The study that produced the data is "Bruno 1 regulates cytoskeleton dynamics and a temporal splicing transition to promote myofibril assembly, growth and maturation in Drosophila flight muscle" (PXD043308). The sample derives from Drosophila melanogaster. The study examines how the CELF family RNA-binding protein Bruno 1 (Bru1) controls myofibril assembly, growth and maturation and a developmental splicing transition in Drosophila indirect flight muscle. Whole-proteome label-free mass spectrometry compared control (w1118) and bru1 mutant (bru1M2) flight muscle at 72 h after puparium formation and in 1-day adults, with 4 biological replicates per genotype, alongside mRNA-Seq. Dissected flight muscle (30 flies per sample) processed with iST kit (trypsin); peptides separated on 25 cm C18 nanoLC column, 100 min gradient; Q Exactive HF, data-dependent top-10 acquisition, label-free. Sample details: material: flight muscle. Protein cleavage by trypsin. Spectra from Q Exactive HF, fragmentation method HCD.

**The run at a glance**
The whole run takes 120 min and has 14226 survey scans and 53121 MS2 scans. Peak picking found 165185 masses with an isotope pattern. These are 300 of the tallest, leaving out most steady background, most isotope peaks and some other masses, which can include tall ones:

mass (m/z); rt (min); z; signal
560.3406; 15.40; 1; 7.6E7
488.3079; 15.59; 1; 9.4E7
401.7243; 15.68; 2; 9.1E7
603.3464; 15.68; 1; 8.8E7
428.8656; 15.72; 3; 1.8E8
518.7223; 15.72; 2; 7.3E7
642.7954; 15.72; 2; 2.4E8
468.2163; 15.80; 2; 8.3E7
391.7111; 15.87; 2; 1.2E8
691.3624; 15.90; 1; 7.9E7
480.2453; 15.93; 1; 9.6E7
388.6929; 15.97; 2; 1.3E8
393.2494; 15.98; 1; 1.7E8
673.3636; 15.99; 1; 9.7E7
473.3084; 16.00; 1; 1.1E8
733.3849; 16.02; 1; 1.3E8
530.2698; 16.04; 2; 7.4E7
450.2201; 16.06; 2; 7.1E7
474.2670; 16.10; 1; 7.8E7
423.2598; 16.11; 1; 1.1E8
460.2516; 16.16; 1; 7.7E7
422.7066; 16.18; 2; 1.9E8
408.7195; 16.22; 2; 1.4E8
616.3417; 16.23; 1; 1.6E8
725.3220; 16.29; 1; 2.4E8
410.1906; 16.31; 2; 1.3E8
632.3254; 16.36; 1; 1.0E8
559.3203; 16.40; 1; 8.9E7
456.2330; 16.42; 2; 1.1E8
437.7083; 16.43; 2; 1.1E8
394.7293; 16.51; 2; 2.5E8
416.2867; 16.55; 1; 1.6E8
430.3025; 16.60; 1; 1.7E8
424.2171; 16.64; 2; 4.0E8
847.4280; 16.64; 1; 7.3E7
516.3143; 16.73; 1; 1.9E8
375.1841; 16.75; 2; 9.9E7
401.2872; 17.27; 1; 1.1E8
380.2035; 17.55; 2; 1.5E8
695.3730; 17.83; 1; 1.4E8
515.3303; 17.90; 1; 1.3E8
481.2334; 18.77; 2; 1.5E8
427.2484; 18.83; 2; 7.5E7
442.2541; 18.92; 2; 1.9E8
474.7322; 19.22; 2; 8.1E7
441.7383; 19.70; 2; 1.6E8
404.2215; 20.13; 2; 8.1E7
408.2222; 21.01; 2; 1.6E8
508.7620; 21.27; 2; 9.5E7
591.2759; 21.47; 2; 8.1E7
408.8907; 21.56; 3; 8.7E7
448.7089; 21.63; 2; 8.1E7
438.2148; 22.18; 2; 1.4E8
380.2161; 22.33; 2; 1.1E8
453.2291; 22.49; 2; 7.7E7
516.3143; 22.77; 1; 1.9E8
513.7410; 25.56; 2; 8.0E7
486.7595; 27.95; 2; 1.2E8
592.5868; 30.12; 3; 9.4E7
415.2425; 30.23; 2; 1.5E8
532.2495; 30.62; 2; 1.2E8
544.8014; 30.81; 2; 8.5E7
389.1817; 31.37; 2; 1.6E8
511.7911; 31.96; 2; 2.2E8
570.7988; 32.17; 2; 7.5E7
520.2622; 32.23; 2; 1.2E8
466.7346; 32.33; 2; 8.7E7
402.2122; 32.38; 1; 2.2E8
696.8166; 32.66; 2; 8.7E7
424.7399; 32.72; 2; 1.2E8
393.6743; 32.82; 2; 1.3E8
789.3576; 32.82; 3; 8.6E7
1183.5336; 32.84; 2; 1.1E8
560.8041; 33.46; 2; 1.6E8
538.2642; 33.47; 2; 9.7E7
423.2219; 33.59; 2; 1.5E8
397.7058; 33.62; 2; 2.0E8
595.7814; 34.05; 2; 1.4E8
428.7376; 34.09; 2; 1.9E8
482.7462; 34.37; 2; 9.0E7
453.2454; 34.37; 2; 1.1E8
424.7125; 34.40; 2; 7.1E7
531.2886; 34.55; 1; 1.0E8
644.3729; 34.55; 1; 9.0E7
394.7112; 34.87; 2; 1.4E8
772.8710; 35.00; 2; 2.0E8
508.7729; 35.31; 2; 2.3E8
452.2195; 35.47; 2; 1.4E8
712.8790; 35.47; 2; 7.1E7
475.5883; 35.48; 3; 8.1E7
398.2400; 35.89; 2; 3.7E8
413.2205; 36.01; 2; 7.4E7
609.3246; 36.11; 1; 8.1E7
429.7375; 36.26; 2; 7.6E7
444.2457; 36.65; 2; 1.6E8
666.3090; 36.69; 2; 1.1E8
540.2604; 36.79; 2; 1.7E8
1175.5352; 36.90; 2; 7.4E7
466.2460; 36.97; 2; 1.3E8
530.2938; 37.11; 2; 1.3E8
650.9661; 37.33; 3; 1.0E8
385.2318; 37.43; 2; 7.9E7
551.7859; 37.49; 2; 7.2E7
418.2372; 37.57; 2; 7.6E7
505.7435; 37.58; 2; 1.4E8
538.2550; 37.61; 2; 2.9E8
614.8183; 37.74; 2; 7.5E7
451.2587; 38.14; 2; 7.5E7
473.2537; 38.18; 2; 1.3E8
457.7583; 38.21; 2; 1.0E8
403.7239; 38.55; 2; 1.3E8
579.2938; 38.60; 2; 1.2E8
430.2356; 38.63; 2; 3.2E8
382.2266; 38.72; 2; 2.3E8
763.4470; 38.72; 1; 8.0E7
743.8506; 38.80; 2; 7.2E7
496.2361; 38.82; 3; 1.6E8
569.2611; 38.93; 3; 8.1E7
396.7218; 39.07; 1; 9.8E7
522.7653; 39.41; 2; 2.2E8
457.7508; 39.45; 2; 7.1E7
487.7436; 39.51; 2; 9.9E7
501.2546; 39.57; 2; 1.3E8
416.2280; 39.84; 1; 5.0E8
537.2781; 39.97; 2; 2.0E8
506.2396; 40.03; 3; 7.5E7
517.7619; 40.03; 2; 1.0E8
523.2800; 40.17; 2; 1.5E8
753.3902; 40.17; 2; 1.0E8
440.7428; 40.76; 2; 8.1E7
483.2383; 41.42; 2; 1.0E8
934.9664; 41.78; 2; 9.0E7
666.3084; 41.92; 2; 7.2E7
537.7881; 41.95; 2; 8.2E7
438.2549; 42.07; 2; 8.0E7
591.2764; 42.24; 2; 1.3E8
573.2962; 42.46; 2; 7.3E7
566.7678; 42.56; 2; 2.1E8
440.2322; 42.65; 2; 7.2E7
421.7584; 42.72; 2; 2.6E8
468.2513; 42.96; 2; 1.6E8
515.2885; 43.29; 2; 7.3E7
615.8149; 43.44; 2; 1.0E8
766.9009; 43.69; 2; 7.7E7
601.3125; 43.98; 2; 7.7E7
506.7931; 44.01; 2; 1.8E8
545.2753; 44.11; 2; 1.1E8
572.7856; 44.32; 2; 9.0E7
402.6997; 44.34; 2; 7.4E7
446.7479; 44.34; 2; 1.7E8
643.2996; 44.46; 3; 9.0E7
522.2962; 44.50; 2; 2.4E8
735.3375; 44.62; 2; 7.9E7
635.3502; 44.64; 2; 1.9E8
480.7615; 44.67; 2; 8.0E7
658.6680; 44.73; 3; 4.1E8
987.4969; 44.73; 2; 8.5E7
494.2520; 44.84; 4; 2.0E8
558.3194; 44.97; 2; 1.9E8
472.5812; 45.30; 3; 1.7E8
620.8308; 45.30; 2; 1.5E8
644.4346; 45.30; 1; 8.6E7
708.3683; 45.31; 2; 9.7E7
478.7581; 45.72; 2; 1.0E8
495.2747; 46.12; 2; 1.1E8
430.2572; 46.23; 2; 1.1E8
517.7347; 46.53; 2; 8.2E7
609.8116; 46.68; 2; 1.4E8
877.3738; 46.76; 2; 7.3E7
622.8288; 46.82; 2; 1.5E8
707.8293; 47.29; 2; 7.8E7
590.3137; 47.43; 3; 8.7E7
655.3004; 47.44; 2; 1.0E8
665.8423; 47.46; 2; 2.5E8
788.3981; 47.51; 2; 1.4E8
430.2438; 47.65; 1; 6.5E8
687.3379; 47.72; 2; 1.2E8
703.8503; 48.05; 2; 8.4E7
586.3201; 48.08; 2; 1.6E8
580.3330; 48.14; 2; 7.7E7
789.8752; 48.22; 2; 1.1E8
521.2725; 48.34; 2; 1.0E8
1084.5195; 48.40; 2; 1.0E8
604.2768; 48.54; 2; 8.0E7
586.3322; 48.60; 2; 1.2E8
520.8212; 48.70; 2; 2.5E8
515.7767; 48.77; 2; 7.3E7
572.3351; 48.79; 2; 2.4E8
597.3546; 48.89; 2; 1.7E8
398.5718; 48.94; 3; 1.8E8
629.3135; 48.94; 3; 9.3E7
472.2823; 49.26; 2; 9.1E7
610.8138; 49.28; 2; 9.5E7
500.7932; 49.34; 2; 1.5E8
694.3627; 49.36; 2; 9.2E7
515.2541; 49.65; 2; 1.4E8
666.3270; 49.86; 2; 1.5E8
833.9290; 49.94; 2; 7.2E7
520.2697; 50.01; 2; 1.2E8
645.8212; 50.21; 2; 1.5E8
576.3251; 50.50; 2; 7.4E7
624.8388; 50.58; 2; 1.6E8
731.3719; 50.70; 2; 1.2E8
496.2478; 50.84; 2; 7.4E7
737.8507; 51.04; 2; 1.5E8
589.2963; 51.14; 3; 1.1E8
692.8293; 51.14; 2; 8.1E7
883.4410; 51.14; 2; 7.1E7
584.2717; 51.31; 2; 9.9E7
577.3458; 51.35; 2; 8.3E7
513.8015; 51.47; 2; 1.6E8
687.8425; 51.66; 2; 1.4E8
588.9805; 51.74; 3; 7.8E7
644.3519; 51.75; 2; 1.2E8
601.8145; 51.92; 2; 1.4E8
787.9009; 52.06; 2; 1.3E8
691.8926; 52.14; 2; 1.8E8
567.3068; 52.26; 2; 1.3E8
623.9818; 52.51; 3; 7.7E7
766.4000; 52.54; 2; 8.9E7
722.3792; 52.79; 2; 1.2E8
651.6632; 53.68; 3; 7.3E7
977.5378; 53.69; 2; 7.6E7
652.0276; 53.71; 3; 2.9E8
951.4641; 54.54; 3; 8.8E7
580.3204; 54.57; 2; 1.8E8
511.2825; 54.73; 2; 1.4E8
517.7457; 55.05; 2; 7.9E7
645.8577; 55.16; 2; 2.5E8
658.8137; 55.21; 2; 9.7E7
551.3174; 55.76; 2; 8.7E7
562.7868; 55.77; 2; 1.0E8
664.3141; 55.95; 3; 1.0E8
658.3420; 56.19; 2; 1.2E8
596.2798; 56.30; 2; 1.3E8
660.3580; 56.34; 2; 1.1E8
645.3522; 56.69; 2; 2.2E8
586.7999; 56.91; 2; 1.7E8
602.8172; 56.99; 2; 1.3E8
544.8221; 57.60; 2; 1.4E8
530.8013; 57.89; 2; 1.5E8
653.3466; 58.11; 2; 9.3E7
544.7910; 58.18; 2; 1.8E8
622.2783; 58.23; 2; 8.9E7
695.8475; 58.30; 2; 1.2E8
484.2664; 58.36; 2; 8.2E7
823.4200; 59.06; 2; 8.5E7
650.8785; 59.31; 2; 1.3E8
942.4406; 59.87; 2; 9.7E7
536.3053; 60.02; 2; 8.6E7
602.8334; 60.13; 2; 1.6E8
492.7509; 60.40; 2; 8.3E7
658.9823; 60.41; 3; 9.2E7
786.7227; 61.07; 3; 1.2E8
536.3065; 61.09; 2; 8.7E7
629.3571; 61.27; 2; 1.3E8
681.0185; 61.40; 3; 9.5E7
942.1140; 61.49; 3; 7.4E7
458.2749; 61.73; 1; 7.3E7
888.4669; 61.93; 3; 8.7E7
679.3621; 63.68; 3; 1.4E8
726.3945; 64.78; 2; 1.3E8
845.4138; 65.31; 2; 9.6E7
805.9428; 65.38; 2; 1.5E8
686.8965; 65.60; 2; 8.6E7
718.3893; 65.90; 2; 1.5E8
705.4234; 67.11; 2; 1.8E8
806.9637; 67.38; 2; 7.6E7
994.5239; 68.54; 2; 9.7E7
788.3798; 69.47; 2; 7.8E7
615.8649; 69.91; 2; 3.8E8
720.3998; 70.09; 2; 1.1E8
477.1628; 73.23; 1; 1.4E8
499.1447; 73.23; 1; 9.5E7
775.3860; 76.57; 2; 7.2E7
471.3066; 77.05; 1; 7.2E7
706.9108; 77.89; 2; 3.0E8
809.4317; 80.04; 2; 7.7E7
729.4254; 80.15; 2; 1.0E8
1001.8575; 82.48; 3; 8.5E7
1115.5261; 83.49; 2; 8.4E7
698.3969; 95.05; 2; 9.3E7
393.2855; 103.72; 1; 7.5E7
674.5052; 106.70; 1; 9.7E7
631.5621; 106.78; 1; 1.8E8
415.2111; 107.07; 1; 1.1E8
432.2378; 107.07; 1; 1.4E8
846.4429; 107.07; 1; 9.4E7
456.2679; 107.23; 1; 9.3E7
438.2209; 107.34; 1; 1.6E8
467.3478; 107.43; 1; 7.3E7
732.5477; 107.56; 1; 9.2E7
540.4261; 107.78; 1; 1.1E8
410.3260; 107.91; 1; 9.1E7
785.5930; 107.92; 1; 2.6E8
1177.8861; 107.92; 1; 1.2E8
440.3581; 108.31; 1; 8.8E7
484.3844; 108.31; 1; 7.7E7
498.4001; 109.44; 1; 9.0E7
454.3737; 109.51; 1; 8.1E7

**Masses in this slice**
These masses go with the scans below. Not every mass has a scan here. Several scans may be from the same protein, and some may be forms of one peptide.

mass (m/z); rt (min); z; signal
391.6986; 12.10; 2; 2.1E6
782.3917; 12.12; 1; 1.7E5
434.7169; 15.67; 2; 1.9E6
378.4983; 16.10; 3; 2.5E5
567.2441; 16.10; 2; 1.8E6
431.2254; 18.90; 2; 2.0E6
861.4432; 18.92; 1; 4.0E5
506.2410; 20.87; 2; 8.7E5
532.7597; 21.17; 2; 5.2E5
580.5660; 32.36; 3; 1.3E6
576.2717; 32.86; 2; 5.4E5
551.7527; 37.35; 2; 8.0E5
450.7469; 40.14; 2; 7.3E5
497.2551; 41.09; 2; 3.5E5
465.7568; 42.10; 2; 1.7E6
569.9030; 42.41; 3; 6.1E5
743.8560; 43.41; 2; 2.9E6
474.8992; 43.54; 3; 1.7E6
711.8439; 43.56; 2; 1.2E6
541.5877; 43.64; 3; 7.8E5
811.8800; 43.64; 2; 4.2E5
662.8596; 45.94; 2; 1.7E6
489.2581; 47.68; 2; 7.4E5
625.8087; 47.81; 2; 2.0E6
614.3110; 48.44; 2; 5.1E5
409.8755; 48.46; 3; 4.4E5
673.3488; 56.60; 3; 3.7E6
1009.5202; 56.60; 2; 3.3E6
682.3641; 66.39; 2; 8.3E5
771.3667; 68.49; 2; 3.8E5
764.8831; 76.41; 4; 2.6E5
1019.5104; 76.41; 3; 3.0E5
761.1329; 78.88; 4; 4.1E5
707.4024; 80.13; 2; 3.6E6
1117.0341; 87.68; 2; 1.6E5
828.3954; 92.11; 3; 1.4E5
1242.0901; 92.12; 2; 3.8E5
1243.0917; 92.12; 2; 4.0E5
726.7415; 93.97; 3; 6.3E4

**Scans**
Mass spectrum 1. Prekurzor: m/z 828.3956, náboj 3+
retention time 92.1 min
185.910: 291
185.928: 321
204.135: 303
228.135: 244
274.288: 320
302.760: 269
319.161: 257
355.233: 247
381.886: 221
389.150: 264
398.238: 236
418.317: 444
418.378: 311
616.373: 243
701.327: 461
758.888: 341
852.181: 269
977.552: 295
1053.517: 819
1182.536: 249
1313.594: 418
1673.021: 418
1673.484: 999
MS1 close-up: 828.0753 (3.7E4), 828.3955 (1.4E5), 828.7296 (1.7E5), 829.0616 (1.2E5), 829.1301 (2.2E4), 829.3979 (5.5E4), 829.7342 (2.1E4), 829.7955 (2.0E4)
Explained peaks: {"y2": 204.135, "y3": 319.161, "b3": 389.150, "b7": 701.327, "y9": 1053.517, "y11": 1313.594}
Shortlist:
  LC(+57.02)DIGAAIQEVMESYEIELDGK, probability 90%
Source protein: Methionine aminopeptidase 2 (und, O61540)

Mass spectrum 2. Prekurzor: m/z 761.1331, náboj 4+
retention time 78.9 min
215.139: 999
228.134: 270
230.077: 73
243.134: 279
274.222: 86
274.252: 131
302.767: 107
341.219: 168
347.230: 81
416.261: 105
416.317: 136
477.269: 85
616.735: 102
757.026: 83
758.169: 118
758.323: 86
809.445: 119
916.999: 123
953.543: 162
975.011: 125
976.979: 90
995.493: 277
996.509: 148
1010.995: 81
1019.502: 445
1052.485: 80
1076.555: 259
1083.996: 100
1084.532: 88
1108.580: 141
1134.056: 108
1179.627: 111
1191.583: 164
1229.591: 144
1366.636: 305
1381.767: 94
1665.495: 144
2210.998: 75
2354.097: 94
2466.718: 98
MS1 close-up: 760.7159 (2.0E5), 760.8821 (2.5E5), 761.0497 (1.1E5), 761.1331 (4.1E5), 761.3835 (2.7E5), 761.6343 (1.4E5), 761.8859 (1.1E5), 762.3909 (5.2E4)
Explained peaks: {"b2": 215.139, "internal IIN": 341.219, "y3": 347.230, "y8++": 477.269, "y14++": 809.445, "y16++": 916.999, "y8": 953.543, "y19++": 1076.555, "y20++": 1134.056, "y12": 1381.767}
Shortlist:
  TIINSMNDGFDSQHVESVLHNLELSLK at M+1, probability 75%
  TIINSMN(+0.98)DGFDSQHVESVLHNLELSLK, probability 10%
Source protein: Presequence protease, mitochondrial (CG3107, Q9V9E3)

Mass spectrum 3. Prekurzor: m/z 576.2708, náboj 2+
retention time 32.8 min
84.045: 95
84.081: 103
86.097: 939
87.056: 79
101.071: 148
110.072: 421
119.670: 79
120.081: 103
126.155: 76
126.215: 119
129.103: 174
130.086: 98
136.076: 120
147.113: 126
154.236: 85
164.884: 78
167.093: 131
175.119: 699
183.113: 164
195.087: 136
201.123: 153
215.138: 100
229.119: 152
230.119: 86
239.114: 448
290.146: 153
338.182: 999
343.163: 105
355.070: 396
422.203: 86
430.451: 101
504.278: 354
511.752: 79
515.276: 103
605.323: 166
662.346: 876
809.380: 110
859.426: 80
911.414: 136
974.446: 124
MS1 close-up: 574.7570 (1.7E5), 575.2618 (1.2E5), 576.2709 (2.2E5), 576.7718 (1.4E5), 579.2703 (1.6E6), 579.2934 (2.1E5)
Explained peaks: {"immonium L/I": 86.097, "immonium N": 87.056, "y1": 175.119, "a2": 201.123, "internal TI": 215.138, "b2": 229.119, "y2": 290.146, "b3": 343.163, "y4": 504.278, "y5": 605.323, "y6": 662.346, "y7": 809.380, "y8-CH4SO": 859.426}
Shortlist:
  LDNM(+15.99)GTTIDR, probability 99%
Source protein: Presequence protease, mitochondrial (CG3107, Q9V9E3)

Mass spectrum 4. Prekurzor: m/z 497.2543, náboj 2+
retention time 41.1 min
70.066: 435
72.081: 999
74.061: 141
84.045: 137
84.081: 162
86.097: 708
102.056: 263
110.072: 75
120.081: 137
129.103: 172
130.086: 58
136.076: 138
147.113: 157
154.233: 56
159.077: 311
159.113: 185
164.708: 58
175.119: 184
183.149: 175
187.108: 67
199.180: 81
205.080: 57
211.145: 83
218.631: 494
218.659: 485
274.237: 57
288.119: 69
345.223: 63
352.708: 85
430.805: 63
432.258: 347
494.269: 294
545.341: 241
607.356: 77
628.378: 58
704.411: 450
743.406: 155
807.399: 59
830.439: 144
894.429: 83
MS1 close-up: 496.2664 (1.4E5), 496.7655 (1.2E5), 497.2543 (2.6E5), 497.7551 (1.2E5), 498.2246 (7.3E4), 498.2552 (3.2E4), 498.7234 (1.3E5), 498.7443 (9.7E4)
Explained peaks: {"immonium V": 72.081, "immonium L/I": 86.097, "a2": 159.113, "y1": 175.119, "b2": 187.108, "y3": 345.223, "y4": 432.258, "y5": 545.341, "y6-CH4SO": 628.378, "y7-CH4SO": 743.406, "y7": 807.399, "y8-CH4SO": 830.439, "y8": 894.429}
Shortlist:
  VSDM(+15.99)ISGLR, probability 99%
Source protein: Presequence protease, mitochondrial (CG3107, Q9V9E3)

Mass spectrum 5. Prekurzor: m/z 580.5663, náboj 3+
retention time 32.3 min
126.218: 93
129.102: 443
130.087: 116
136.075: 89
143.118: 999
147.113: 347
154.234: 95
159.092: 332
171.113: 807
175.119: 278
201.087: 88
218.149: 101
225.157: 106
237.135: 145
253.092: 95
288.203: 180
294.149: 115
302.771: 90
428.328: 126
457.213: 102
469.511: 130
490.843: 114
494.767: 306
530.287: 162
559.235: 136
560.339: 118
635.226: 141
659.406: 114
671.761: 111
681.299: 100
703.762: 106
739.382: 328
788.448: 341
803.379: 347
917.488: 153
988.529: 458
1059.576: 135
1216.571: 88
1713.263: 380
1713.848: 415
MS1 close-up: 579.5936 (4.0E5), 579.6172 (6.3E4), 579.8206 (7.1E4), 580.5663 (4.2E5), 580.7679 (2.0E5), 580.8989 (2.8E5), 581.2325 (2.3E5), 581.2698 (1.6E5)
Explained peaks: {"y1-H2O": 129.102, "y1-NH3": 130.087, "immonium Y": 136.075, "a2": 143.118, "y1": 147.113, "b2": 171.113, "y2": 294.149, "y3": 457.213, "y11+++": 490.843, "precursor-CH4SO+++": 559.235, "y5": 681.299}
Shortlist:
  GLVHDDM(+15.99)DC(+57.02)SHYM(+15.99)K, probability 90%
Source protein: Methionine aminopeptidase 2 (und, O61540)
Another precursor seems to contribute: VAAEEVDAVKK, charge 2, m/z 579.82; its peaks: y5 560.339, y6 659.406, y7 788.448, y8 917.488, y9 988.529

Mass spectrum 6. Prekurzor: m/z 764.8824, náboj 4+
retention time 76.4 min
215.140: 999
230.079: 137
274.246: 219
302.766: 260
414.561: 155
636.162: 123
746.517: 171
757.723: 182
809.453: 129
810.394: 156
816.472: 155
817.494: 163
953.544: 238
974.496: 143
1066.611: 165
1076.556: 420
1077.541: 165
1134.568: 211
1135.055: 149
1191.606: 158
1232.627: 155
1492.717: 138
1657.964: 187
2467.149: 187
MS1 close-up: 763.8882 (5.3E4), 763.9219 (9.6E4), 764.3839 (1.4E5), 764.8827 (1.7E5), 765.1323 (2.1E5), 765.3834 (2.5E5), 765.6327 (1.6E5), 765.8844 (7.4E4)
Explained peaks: {"b2": 215.140, "internal ND": 230.079, "y14++": 809.453, "y7": 816.472, "y8": 953.544, "y17++": 974.496, "y9": 1066.611, "y19++": 1076.556}
Shortlist:
  TIINSM(+15.99)NDGFDSQHVESVLHNLELSLK, probability 90%
Source protein: Presequence protease, mitochondrial (CG3107, Q9V9E3)

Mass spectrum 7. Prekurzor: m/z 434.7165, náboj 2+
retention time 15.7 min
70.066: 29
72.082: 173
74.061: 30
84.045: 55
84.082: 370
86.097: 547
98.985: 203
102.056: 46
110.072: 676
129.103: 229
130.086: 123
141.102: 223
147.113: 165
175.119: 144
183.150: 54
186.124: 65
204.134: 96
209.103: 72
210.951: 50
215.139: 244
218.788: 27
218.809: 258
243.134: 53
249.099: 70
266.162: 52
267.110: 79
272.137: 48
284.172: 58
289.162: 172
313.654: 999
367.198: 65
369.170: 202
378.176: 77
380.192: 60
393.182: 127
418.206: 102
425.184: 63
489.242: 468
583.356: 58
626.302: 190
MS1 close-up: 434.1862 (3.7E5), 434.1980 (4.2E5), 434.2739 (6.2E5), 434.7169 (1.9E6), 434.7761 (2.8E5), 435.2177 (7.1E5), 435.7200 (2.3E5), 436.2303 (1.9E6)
Explained peaks: {"immonium E-H2O": 84.045, "immonium L/I": 86.097, "immonium E": 102.056, "immonium H": 110.072, "y1": 175.119, "internal HA": 209.103, "a2": 215.139, "b2": 243.134, "internal EH-H2O": 249.099, "internal EH": 267.110, "y2-NH3": 272.137, "y2": 289.162, "y5++": 313.654, "y6-H2O++": 369.170, "y6++": 378.176, "b3": 380.192, "y3": 418.206, "y4": 489.242, "y5": 626.302}
Shortlist:
  IEHAENR, probability 99%
Source protein: a variant or close relative of GPI mannosyltransferase 3 (PIG-B, Q9VZM5)

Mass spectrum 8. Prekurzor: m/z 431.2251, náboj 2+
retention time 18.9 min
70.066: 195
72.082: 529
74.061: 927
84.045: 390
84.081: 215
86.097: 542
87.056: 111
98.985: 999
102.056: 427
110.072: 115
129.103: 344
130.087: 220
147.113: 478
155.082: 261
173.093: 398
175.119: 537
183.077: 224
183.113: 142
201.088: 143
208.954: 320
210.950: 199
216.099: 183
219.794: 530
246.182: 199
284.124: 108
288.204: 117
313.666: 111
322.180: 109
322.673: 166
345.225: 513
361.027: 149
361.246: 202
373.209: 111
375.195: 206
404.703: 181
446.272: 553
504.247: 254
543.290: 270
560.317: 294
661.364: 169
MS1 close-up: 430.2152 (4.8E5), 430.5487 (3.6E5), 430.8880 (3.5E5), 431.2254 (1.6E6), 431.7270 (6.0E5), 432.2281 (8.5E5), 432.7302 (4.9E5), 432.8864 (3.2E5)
Explained peaks: {"immonium T": 74.061, "immonium E-H2O": 84.045, "immonium L/I": 86.097, "immonium N": 87.056, "a1": 102.056, "a2": 173.093, "y1": 175.119, "b2-H2O": 183.077, "b2": 201.088, "b3-H2O": 284.124, "y2": 288.204, "y6-H2O++": 322.180, "y6-NH3++": 322.673, "y3": 345.225, "y4": 446.272, "y5-NH3": 543.290, "y5": 560.317, "y6": 661.364}
Shortlist:
  EATNTGIR, probability 99%
Source protein: Methionine aminopeptidase 2 (und, O61540)

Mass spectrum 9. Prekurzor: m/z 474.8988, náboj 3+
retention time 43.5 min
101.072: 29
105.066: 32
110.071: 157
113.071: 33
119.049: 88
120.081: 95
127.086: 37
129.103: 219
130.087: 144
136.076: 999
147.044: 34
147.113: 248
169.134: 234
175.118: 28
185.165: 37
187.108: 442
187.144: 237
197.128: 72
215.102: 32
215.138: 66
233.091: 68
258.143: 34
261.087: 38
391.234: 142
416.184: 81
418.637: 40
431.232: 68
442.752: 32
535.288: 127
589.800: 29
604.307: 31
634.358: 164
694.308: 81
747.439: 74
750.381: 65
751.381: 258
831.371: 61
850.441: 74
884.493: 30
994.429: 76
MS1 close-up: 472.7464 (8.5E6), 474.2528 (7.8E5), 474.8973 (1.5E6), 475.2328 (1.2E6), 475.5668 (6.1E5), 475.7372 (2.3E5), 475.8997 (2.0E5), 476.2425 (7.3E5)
Explained peaks: {"immonium H": 110.071, "immonium F": 120.081, "y1-H2O": 129.103, "y1-NH3": 130.087, "immonium Y": 136.076, "y1": 147.113, "b2-NH3": 261.087, "y3": 391.234, "y8++": 442.752, "y5": 535.288, "y6": 634.358, "y7": 747.439, "y8": 884.493}
Shortlist:
  YNNM(+15.99)HIVGSPFK, probability 99%
Source protein: Filamin-A (cher, Q9VEN1)

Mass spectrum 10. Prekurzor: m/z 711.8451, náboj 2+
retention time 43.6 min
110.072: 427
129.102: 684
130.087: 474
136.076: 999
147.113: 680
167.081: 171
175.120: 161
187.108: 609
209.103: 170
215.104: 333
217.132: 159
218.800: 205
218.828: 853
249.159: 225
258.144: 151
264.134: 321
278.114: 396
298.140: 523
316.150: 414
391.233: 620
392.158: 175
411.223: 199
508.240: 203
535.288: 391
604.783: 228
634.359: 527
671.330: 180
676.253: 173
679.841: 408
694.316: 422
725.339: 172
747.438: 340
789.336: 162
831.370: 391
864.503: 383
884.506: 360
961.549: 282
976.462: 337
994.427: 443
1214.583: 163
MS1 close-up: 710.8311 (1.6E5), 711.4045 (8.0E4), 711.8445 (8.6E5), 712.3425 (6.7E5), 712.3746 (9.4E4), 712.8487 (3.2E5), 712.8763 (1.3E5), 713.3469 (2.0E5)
The same neutral mass as scan 9, at another charge and at about the same time. The peaks in common include scan 9's y1, y3, y5, y6, y7 and y8.
Explained peaks: {"immonium H": 110.072, "y1-H2O": 129.102, "y1-NH3": 130.087, "immonium Y": 136.076, "y1": 147.113, "b2": 278.114, "y3": 391.233, "b3": 392.158, "y5": 535.288, "y6": 634.359, "b5": 676.253, "b6-CH4SO": 725.339, "y7": 747.438, "b6": 789.336, "y8": 884.506}
Shortlist:
  YNNM(+15.99)HIVGSPFK, probability 99%
Source protein: Filamin-A (cher, Q9VEN1)

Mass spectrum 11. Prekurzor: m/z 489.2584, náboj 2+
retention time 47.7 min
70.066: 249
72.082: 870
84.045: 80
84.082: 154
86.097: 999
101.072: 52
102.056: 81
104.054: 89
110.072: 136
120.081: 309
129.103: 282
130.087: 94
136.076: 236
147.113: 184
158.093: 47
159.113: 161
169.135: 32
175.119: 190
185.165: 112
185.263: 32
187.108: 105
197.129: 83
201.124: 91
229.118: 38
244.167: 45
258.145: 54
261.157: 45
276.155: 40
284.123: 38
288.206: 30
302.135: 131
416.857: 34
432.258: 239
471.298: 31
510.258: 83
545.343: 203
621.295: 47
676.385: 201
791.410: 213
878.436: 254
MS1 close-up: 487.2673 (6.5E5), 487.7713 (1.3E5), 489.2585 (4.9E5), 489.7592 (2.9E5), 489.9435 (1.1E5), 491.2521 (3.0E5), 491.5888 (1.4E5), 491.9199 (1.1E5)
Relative to scan 4, the neutral mass is about 15.99 Da lighter. Recurring here: scan 4's b2, y1, y4 and y5. Moved by the same mass: scan 4's y7 to 791.410, y8 to 878.436.
Explained peaks: {"immonium V": 72.082, "immonium L/I": 86.097, "immonium M": 104.054, "y1-NH3": 158.093, "a2": 159.113, "y1": 175.119, "b2": 187.108, "internal IS": 201.124, "internal ISG": 258.145, "b3-H2O": 284.123, "y2": 288.206, "b3": 302.135, "y4": 432.258, "y5": 545.343, "y6": 676.385, "y7": 791.410, "y8": 878.436}
Shortlist:
  VSDMISGLR, probability 99%
Source protein: Presequence protease, mitochondrial (CG3107, Q9V9E3)

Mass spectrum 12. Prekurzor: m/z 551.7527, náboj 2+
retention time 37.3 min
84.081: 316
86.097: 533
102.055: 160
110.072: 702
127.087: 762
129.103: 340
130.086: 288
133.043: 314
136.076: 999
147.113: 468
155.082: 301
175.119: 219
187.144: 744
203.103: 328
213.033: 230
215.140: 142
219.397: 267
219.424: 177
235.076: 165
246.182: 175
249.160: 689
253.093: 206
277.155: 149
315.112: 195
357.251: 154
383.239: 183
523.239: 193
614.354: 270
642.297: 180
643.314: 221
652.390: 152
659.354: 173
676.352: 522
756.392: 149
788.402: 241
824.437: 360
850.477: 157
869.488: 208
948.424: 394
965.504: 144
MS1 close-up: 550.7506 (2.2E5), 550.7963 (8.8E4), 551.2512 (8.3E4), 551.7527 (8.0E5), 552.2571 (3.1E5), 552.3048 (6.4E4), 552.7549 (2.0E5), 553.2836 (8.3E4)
Explained peaks: {"immonium K-NH3": 84.081, "immonium E": 102.055, "immonium H": 110.072, "a2": 127.087, "y1-H2O": 129.103, "y1-NH3": 130.086, "immonium C(cam)": 133.043, "y1": 147.113, "b2": 155.082, "y2": 246.182, "b3": 315.112, "y3": 383.239, "y8++": 523.239, "y5": 659.354, "y6": 788.402, "y7": 948.424}
Shortlist:
  GPC(+57.02)EEFHVK, probability 99%
Source protein: Filamin-A (cher, Q9VEN1)

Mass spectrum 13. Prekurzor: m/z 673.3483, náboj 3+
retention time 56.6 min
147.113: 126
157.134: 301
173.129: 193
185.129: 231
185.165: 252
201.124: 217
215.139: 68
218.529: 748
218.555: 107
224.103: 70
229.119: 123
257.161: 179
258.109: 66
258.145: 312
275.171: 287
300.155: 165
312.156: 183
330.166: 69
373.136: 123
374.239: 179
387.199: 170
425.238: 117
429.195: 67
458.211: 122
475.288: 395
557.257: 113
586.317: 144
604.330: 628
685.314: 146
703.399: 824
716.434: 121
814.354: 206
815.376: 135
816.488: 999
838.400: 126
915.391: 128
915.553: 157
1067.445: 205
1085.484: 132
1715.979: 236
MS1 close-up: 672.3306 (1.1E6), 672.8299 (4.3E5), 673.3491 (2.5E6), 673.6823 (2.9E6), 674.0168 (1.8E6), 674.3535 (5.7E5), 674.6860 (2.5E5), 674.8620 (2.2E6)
Explained peaks: {"y1": 147.113, "a2": 157.134, "internal TV-CO": 173.129, "b2": 185.129, "internal TV": 201.124, "internal VE": 229.119, "y2-H2O": 257.161, "internal QE": 258.109, "y2-NH3": 258.145, "y2": 275.171, "b3": 300.155, "internal VET-H2O": 312.156, "internal VET": 330.166, "internal ADEG": 373.136, "y3": 374.239, "b4": 429.195, "y4": 475.288, "b6": 557.257, "y5-H2O": 586.317, "y5": 604.330, "b7": 685.314, "y6": 703.399, "b8": 814.354, "y7": 816.488, "b9": 915.391, "y8": 915.553, "b11-H2O": 1085.484}
Shortlist:
  LADEGAQETSTVIVETVQK, probability 99%
Source protein: Filamin-A (cher, Q9VEN1)

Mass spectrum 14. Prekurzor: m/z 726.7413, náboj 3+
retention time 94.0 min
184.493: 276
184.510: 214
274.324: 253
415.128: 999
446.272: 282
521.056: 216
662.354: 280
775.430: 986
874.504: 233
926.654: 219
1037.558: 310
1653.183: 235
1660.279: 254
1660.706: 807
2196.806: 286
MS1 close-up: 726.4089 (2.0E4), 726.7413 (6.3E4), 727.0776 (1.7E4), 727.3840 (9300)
Explained peaks: {"y4": 446.272, "y6": 662.354, "y7": 775.430, "y8": 874.504, "y9": 1037.558}
Shortlist:
  FVSPLLPLC(+57.02)LYVITDALSR at M+1, probability 90%
Source protein: GPI mannosyltransferase 3 (PIG-B, Q9VZM5)

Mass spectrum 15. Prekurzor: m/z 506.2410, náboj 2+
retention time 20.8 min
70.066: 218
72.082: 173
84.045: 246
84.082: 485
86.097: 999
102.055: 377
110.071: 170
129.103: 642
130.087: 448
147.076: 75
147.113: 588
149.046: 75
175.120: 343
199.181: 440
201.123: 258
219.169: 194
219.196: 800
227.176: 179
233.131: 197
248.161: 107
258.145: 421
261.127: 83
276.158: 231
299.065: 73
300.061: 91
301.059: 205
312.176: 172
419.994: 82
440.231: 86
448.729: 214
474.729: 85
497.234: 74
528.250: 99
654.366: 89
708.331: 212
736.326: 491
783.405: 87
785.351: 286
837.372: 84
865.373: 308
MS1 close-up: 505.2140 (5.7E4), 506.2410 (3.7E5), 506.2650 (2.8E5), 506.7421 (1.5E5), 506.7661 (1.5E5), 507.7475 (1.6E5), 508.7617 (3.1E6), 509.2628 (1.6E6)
Explained peaks: {"immonium E-H2O": 84.045, "immonium K-NH3": 84.082, "immonium E": 102.055, "y1-H2O": 129.103, "y1-NH3": 130.087, "y1": 147.113, "y2-H2O": 258.145, "y2": 276.158, "y7++": 448.729, "precursor-H2O++": 497.234, "a6": 708.331, "b6": 736.326, "a7": 837.372, "b7": 865.373}
Shortlist:
  DRFTSEEK, probability 90%
Source protein: Methionine aminopeptidase 2 (und, O61540)

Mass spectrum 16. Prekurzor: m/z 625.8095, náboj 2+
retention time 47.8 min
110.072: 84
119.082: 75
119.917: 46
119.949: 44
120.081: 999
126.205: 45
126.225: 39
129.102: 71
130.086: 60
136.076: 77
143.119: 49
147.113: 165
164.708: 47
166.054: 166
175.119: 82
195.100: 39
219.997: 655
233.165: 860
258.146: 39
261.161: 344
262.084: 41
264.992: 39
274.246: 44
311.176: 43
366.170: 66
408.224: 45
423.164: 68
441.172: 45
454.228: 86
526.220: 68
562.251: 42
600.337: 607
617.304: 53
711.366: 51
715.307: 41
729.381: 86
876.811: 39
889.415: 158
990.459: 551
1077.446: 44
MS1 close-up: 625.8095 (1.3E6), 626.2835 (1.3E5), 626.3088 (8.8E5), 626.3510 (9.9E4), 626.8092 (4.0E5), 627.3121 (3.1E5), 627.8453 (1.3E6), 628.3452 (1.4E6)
Explained peaks: {"immonium F": 120.081, "y1-H2O": 129.102, "y1-NH3": 130.086, "y1": 147.113, "a2": 233.165, "y2-H2O": 258.146, "b2": 261.161, "internal TC(+57.02)": 262.084, "internal EPNL": 454.228, "y5": 600.337, "y6-H2O": 711.366, "y6": 729.381, "y7": 889.415, "y8": 990.459}
Shortlist:
  FLTC(+57.02)EPNLEK, probability 95%
Source protein: GPI mannosyltransferase 3 (PIG-B, Q9VZM5)

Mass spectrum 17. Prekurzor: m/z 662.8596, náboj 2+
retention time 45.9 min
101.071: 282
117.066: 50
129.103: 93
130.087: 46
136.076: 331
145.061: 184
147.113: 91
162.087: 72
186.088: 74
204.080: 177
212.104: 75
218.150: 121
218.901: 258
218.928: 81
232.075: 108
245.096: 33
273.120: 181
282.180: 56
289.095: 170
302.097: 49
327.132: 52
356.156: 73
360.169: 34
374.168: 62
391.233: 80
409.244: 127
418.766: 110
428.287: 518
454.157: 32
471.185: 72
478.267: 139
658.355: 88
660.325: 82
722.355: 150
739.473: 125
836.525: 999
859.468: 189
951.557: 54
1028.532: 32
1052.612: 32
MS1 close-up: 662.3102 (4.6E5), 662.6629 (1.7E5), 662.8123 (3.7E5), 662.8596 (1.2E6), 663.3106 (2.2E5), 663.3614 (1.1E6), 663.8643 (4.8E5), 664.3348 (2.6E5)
Explained peaks: {"immonium Q": 101.071, "a2": 117.066, "y1-H2O": 129.103, "y1-NH3": 130.087, "b2": 145.061, "y1": 147.113, "internal GQ": 186.088, "y2": 218.150, "b3": 273.120, "internal PIA": 282.180, "b4-H2O": 356.156, "b4": 374.168, "internal PPTI": 409.244, "y8++": 418.766, "y4": 428.287, "b5-H2O": 471.185, "y7": 739.473, "y8": 836.525, "y9": 951.557}
Shortlist:
  SGQTDPPTIPIAK, probability 99%
Source protein: Methionine aminopeptidase 2 (und, O61540)

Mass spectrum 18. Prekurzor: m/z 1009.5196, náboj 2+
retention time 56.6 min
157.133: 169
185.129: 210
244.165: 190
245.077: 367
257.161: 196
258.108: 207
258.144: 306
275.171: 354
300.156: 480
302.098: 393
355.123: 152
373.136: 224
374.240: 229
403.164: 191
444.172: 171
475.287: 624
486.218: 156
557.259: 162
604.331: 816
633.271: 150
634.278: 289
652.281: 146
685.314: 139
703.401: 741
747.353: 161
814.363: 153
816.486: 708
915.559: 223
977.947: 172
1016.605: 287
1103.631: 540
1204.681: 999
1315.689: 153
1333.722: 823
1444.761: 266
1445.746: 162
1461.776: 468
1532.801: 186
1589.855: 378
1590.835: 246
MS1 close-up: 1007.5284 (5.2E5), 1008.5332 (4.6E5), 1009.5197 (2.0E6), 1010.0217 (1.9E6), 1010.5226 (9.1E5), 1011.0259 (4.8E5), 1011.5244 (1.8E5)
Same neutral mass as scan 13, in a different charge state and at about the same time. The peaks in common include scan 13's b8, y2, y3, y4, y5, y6, y7 and y8.
Explained peaks: {"a2": 157.133, "b2": 185.129, "internal DE": 245.077, "y2-H2O": 257.161, "internal QE": 258.108, "y2-NH3": 258.144, "y2": 275.171, "b3": 300.156, "internal DEG": 302.098, "internal ADEG": 373.136, "y3": 374.240, "y4": 475.287, "b5": 486.218, "b6": 557.259, "y5": 604.331, "b7": 685.314, "y6": 703.401, "b8": 814.363, "y7": 816.486, "y8": 915.559, "y9": 1016.605, "y10": 1103.631, "y11": 1204.681, "y12": 1333.722, "y13-NH3": 1444.761, "y13": 1461.776, "y14": 1532.801, "y15": 1589.855}
Shortlist:
  LADEGAQETSTVIVETVQK, probability 99%
Source protein: Filamin-A (cher, Q9VEN1)

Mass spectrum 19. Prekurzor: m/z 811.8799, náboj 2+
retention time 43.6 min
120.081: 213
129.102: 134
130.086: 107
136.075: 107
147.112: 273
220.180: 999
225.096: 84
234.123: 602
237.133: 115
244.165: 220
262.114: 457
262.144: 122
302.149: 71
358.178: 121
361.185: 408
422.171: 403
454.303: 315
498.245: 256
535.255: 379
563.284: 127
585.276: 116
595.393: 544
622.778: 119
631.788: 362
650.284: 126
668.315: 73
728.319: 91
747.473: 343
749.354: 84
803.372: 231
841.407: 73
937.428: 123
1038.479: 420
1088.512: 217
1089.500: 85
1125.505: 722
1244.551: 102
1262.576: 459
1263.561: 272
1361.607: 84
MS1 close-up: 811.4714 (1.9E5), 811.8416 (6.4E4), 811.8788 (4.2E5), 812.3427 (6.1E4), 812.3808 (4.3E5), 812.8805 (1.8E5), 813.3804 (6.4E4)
Explained peaks: {"immonium F": 120.081, "y1-H2O": 129.102, "y1-NH3": 130.086, "y1": 147.112, "internal HS": 225.096, "a2": 234.123, "internal VH": 237.133, "b2": 262.114, "y2": 262.144, "b3": 361.185, "y3": 422.171, "b4": 498.245, "y4": 535.255, "b5": 585.276, "y11-H2O++": 622.778, "y11++": 631.788, "y5": 650.284, "b6-H2O": 668.315, "y6": 749.354, "precursor-NH3++": 803.372, "y8": 937.428, "y9": 1038.479, "b10": 1088.512, "y10": 1125.505, "y11-H2O": 1244.551, "y11": 1262.576, "b12": 1361.607}
Shortlist:
  NFVHSTSTVDIC(+57.02)DK, probability 99%
Source protein: Presequence protease, mitochondrial (CG3107, Q9V9E3)

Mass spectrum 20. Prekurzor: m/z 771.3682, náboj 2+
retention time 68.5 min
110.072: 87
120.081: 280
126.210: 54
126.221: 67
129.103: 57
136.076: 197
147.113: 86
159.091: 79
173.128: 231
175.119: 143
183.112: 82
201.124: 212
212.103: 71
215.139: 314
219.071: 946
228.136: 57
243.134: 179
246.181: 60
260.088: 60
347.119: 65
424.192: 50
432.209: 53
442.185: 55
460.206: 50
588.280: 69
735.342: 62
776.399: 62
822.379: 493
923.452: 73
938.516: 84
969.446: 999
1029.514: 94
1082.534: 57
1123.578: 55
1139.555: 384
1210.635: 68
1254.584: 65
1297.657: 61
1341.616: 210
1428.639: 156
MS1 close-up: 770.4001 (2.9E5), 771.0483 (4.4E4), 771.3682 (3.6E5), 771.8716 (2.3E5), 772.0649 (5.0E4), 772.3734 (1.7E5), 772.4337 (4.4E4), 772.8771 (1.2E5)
Explained peaks: {"immonium F": 120.081, "immonium Y": 136.076, "a2": 173.128, "y1": 175.119, "b2-H2O": 183.112, "b2": 201.124, "internal SDG": 260.088, "internal SSDG": 347.119, "a5": 432.209, "b5": 460.206, "y4": 588.280, "y5": 735.342, "y6": 822.379, "y7": 969.446, "y8": 1082.534, "y9": 1139.555, "y10": 1254.584, "y11": 1341.616, "y12": 1428.639}
Shortlist:
  ISSDGIFSFYSYR, probability 99%
Source protein: Presequence protease, mitochondrial (CG3107, Q9V9E3)

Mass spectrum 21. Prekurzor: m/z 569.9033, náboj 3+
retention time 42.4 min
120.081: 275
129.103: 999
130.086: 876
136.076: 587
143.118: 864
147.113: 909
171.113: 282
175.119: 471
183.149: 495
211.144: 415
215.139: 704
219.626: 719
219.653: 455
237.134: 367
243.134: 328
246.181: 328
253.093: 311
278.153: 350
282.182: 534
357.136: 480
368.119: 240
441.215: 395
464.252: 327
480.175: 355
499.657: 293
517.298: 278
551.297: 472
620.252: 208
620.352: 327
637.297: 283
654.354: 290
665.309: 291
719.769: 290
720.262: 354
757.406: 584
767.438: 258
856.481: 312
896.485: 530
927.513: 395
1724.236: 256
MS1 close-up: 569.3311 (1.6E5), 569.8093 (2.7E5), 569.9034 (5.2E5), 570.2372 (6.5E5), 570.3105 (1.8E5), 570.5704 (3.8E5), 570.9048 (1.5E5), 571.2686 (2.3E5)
Against scan 5, the neutral mass is about 31.99 Da lighter. Shared peaks include that scan's b2 and y1. Shifted by that mass, divided by the ion's charge: that scan's y11+++ to 480.175.
Explained peaks: {"y1-H2O": 129.103, "y1-NH3": 130.086, "immonium Y": 136.076, "a2": 143.118, "y1": 147.113, "b2": 171.113, "y2": 278.153, "internal HDD": 368.119, "y3": 441.215, "y11+++": 480.175, "b6": 637.297, "y5": 665.309, "y11++": 719.769}
Shortlist:
  GLVHDDMDC(+57.02)SHYMK, probability 99%
Source protein: Methionine aminopeptidase 2 (und, O61540)

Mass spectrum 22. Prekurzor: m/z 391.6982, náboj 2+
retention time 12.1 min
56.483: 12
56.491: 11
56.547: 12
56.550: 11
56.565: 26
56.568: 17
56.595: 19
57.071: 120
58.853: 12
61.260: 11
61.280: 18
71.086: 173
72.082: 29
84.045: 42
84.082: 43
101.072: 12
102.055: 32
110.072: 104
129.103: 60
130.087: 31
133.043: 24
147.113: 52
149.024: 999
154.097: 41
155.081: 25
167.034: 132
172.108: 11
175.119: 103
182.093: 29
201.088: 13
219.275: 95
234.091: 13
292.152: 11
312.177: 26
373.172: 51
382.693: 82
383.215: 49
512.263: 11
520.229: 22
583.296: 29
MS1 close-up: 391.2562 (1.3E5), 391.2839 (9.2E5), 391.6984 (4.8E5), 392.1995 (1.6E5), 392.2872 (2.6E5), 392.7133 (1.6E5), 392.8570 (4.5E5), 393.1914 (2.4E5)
Explained peaks: {"immonium E-H2O": 84.045, "a1": 101.072, "immonium E": 102.055, "immonium H": 110.072, "a2": 172.108, "y1": 175.119, "b2-H2O": 182.093, "y5++": 292.152, "y2": 312.177, "precursor-H2O++": 382.693, "y3": 383.215, "y4": 512.263, "y5": 583.296}
Shortlist:
  QAAEAHR, probability 99%
Source protein: Methionine aminopeptidase 2 (und, O61540)

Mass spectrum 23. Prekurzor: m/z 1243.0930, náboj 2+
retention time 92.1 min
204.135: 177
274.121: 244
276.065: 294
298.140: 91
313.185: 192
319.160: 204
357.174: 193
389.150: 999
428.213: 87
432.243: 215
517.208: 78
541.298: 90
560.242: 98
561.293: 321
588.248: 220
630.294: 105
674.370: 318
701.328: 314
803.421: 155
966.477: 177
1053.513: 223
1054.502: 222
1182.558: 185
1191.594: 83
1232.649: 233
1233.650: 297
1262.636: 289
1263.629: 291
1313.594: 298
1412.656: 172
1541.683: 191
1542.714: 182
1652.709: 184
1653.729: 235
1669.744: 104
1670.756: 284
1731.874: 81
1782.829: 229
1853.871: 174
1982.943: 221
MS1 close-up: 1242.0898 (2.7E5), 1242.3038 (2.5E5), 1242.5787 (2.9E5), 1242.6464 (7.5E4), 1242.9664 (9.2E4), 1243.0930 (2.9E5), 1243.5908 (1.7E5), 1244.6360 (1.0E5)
Explained peaks: {"y2": 204.135, "b2": 274.121, "internal C(+57.02)D": 276.065, "internal AIQ": 313.185, "y3": 319.160, "internal QEV": 357.174, "b3": 389.150, "y4": 432.243, "y5": 561.293, "b6": 630.294, "y6": 674.370, "b7": 701.328, "y7": 803.421, "y8": 966.477, "y9": 1053.513, "b10-NH3": 1054.502, "y10": 1182.558, "y11": 1313.594, "y12": 1412.656, "y13": 1541.683, "y14-NH3": 1652.709, "y14": 1669.744, "y14 iso1": 1670.756, "y15": 1782.829, "y16": 1853.871}
Shortlist:
  LC(+57.02)DIGAAIQEVMESYEIELDGK at M+2, probability 99%
Source protein: Methionine aminopeptidase 2 (und, O61540)

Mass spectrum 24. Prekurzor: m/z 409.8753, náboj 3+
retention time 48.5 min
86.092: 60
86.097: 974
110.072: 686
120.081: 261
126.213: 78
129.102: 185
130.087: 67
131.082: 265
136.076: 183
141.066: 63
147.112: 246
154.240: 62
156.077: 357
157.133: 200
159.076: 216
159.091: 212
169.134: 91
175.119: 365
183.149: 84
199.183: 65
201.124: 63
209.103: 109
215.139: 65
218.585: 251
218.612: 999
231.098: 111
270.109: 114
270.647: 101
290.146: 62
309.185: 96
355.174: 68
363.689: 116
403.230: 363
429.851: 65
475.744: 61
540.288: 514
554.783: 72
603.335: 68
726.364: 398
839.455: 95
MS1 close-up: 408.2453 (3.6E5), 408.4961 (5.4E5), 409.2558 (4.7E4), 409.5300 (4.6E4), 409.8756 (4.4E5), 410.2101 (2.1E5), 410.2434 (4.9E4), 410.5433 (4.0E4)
Explained peaks: {"immonium L/I": 86.097, "immonium H": 110.072, "a2": 131.082, "b2-H2O": 141.066, "b2": 159.076, "immonium W": 159.091, "y1": 175.119, "internal TE": 231.098, "y4++": 270.647, "y2": 290.146, "y5-NH3++": 355.174, "y5++": 363.689, "y3": 403.230, "y7-H2O++": 475.744, "y4": 540.288, "y9-H2O++": 554.783, "y5": 726.364, "y6": 839.455}
Shortlist:
  TGTELWHIDR, probability 99%
Source protein: Presequence protease, mitochondrial (CG3107, Q9V9E3)

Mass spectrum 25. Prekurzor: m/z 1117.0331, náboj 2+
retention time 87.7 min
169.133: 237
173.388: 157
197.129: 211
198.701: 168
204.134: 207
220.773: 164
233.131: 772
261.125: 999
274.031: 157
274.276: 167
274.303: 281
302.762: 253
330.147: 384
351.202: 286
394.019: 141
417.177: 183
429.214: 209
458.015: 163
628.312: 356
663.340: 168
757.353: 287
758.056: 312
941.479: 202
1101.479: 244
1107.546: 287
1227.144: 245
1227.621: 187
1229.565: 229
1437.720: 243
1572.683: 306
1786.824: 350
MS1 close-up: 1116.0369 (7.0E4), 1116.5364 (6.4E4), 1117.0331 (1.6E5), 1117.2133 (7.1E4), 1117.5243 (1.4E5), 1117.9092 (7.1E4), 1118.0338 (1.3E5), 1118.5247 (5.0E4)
Explained peaks: {"b2-CH4SO": 197.129, "y2": 204.134, "a2": 233.131, "b2": 261.125, "b3-H2O": 330.147, "y3": 351.202, "b4-H2O": 429.214, "y5": 628.312, "y6": 757.353, "y8": 941.479, "y10": 1229.565, "y13": 1572.683, "y15": 1786.824}
Shortlist:
  M(+15.99)LSVTIDDLQC(+57.02)AIENYFGK, probability 99%
Source protein: Presequence protease, mitochondrial (CG3107, Q9V9E3)

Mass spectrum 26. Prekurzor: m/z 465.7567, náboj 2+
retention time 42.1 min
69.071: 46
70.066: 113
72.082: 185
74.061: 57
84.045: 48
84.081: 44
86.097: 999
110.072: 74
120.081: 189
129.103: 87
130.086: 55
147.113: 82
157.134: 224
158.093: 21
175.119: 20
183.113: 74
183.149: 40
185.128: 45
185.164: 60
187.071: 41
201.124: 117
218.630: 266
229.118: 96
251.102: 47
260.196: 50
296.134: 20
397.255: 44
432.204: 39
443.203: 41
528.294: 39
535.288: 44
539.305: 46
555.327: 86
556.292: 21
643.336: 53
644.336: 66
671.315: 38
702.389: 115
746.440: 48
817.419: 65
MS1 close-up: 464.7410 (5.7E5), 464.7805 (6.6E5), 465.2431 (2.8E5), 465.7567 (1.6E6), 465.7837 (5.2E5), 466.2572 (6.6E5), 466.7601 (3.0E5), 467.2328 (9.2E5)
Explained peaks: {"immonium T": 74.061, "immonium K-NH3": 84.081, "immonium L/I": 86.097, "immonium H": 110.072, "immonium F": 120.081, "y1-H2O": 129.103, "y1-NH3": 130.086, "y1": 147.113, "a2": 201.124, "b2": 229.118, "y2": 260.196, "internal GTH": 296.134, "y3": 397.255, "internal FGTH": 443.203, "y5": 555.327, "b6": 671.315, "y6": 702.389, "y7": 817.419}
Shortlist:
  IDFGTHIK, probability 99%
Source protein: Methionine aminopeptidase 2 (und, O61540)

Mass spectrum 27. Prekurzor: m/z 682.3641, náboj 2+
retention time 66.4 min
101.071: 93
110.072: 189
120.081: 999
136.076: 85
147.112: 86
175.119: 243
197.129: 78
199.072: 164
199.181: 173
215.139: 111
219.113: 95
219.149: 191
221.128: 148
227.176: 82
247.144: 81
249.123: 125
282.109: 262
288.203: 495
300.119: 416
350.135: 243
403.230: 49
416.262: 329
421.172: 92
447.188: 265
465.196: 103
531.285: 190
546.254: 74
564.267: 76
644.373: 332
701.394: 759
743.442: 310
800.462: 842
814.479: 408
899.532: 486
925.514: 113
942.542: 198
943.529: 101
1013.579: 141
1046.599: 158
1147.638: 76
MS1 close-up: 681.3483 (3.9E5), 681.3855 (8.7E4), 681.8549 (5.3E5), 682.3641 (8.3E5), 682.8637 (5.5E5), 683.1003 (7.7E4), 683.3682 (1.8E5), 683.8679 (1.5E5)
Explained peaks: {"immonium Q": 101.071, "immonium F": 120.081, "y1": 175.119, "b2-H2O": 199.072, "internal FV-CO": 219.149, "internal TF-CO": 221.128, "internal FV": 247.144, "internal TF": 249.123, "y2": 288.203, "b3-H2O": 300.119, "y3": 403.230, "b4-H2O": 447.188, "b4": 465.196, "y4": 531.285, "b5-H2O": 546.254, "b5": 564.267, "y5": 644.373, "y6": 701.394, "y7": 800.462, "y8": 899.532, "y9": 1046.599, "y10": 1147.638}
Shortlist:
  DTTFVVGLQDLR, probability 99%
Source protein: Presequence protease, mitochondrial (CG3107, Q9V9E3)
Another precursor seems to contribute: SDFAQAVIDAGLR, charge 2, m/z 681.86; its peaks: b3 350.135, y4 416.262, b4 421.172, y7 743.442, y8 814.479, y9 942.542, y10 1013.579

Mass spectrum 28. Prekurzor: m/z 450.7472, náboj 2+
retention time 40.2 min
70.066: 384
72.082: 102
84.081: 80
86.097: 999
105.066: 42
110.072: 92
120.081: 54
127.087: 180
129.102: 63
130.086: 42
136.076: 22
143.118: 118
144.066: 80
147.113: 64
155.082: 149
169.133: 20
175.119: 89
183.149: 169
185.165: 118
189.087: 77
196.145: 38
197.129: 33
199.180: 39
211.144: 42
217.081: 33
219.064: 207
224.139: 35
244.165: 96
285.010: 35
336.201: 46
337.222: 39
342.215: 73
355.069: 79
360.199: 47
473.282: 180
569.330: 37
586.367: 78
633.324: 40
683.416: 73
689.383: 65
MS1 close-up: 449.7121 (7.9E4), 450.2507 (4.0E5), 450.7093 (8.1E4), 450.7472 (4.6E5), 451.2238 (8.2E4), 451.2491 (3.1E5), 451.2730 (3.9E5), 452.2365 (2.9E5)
Explained peaks: {"immonium P": 70.066, "immonium K-NH3": 84.081, "immonium L/I": 86.097, "a2": 127.087, "y1-H2O": 129.102, "y1-NH3": 130.086, "y1": 147.113, "b2": 155.082, "internal PI-CO": 183.149, "internal PI": 211.144, "y2": 244.165, "y5-CH4SO": 569.330, "y5": 633.324}
Shortlist:
  GPIELM(+15.99)PK, probability 95%
Source protein: GPI mannosyltransferase 3 (PIG-B, Q9VZM5)

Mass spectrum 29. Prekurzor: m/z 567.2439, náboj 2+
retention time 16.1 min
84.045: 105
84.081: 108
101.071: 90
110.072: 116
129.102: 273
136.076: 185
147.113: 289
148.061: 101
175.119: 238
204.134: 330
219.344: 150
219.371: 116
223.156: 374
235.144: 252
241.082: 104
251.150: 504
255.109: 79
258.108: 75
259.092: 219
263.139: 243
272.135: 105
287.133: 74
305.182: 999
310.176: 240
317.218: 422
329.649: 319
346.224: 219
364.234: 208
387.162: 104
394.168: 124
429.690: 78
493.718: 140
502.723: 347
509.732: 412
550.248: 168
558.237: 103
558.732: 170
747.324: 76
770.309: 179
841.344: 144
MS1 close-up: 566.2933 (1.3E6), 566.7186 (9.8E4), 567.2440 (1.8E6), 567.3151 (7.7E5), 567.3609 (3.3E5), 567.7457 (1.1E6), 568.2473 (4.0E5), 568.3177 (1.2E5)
Explained peaks: {"immonium E-H2O": 84.045, "immonium Q": 101.071, "y1": 148.061, "b2-NH3": 255.109, "y2-H2O": 258.108, "y2-NH3": 259.092, "b2": 272.135, "b5++": 329.649, "b3": 387.162, "b6++": 394.168, "b7++": 429.690, "b8++": 493.718, "y8++": 509.732, "precursor-H2O++": 558.237, "precursor-NH3++": 558.732, "y6": 747.324, "b6-NH3": 770.309, "b7-NH3": 841.344}
Shortlist:
  DRDRDEAQE, probability 99%
Source protein: H/ACA ribonucleoprotein complex subunit 4 (Nop60B, O44081)

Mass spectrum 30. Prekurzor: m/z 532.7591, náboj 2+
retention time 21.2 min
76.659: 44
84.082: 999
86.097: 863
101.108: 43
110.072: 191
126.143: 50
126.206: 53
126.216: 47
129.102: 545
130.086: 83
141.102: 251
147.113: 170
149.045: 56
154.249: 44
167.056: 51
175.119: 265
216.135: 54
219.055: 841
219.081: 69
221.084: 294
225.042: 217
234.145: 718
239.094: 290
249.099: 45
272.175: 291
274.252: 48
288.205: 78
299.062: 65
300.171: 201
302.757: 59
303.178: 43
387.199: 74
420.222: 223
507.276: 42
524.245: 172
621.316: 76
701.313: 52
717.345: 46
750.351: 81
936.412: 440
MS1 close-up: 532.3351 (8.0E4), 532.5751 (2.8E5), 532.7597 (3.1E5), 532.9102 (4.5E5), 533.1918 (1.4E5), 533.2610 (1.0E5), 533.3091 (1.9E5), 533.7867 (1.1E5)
Explained peaks: {"immonium K-NH3": 84.082, "a1": 101.108, "y1": 175.119, "y4": 507.276, "precursor-NH3++": 524.245, "y5": 621.316, "y6": 750.351, "y8": 936.412}
Shortlist:
  KGEENAFNR, probability 90%
Source protein: GPI mannosyltransferase 3 (PIG-B, Q9VZM5)

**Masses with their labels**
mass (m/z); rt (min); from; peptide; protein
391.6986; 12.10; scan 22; QAAEAHR; und
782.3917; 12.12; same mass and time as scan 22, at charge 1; QAAEAHR; und
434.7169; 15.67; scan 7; IEHAENR; a variant or close relative of PIG-B
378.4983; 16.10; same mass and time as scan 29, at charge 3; DRDRDEAQE; Nop60B
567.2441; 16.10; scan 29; DRDRDEAQE; Nop60B
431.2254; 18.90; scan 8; EATNTGIR; und
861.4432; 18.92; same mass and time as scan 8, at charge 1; EATNTGIR; und
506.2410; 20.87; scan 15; DRFTSEEK; und
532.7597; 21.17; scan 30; KGEENAFNR; PIG-B
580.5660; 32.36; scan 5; GLVHDDM(+15.99)DC(+57.02)SHYM(+15.99)K; und
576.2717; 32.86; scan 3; LDNM(+15.99)GTTIDR; CG3107
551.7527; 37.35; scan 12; GPC(+57.02)EEFHVK; cher
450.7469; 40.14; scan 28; GPIELM(+15.99)PK; PIG-B
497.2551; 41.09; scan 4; VSDM(+15.99)ISGLR; CG3107
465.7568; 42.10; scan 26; IDFGTHIK; und
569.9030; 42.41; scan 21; GLVHDDMDC(+57.02)SHYMK; und
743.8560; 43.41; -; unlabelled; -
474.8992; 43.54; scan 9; YNNM(+15.99)HIVGSPFK; cher
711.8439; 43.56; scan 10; YNNM(+15.99)HIVGSPFK; cher
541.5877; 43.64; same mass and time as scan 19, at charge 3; NFVHSTSTVDIC(+57.02)DK; CG3107
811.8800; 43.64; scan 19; NFVHSTSTVDIC(+57.02)DK; CG3107
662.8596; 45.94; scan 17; SGQTDPPTIPIAK; und
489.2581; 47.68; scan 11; VSDMISGLR; CG3107
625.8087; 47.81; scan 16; FLTC(+57.02)EPNLEK; PIG-B
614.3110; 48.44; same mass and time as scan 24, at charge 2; TGTELWHIDR; CG3107
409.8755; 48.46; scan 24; TGTELWHIDR; CG3107
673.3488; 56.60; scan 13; LADEGAQETSTVIVETVQK; cher
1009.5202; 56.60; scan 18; LADEGAQETSTVIVETVQK; cher
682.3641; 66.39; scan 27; DTTFVVGLQDLR; CG3107
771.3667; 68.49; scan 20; ISSDGIFSFYSYR; CG3107
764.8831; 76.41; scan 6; TIINSM(+15.99)NDGFDSQHVESVLHNLELSLK; CG3107
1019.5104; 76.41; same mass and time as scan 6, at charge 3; TIINSM(+15.99)NDGFDSQHVESVLHNLELSLK; CG3107
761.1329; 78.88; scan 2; TIINSMNDGFDSQHVESVLHNLELSLK at M+1 (uncertain); CG3107
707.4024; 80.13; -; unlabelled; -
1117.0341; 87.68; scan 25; M(+15.99)LSVTIDDLQC(+57.02)AIENYFGK; CG3107
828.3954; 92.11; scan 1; LC(+57.02)DIGAAIQEVMESYEIELDGK; und
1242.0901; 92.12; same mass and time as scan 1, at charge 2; LC(+57.02)DIGAAIQEVMESYEIELDGK; und
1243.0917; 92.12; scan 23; LC(+57.02)DIGAAIQEVMESYEIELDGK at M+2; und
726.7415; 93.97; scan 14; FVSPLLPLC(+57.02)LYVITDALSR at M+1; PIG-B

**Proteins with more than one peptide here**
- Scans 1, 5, 8, 15, 17, 21, 22, 23 and 26: 7 peptides of Methionine aminopeptidase 2 (und, O61540). These scans cover residues 77-89, 118-125, 141-147, 220-227, 252-259, 267-288 and 342-355 of its 448 residues.
- Scans 2, 3, 4, 6, 11, 19, 20, 24, 25 and 27: 8 peptides of Presequence protease, mitochondrial (CG3107, Q9V9E3). These scans cover residues 96-105, 340-349, 411-422, 436-462, 492-500, 775-788, 904-916 and 987-1005 of its 1034 residues.
- Scans 7, 14, 16, 28 and 30: 5 peptides of GPI mannosyltransferase 3 (PIG-B, Q9VZM5) or of its close relatives.
- Scans 9, 10, 12, 13 and 18: 3 peptides of Filamin-A (cher, Q9VEN1). These scans cover residues 2065-2076, 2084-2102 and 2163-2171 of its 2210 residues.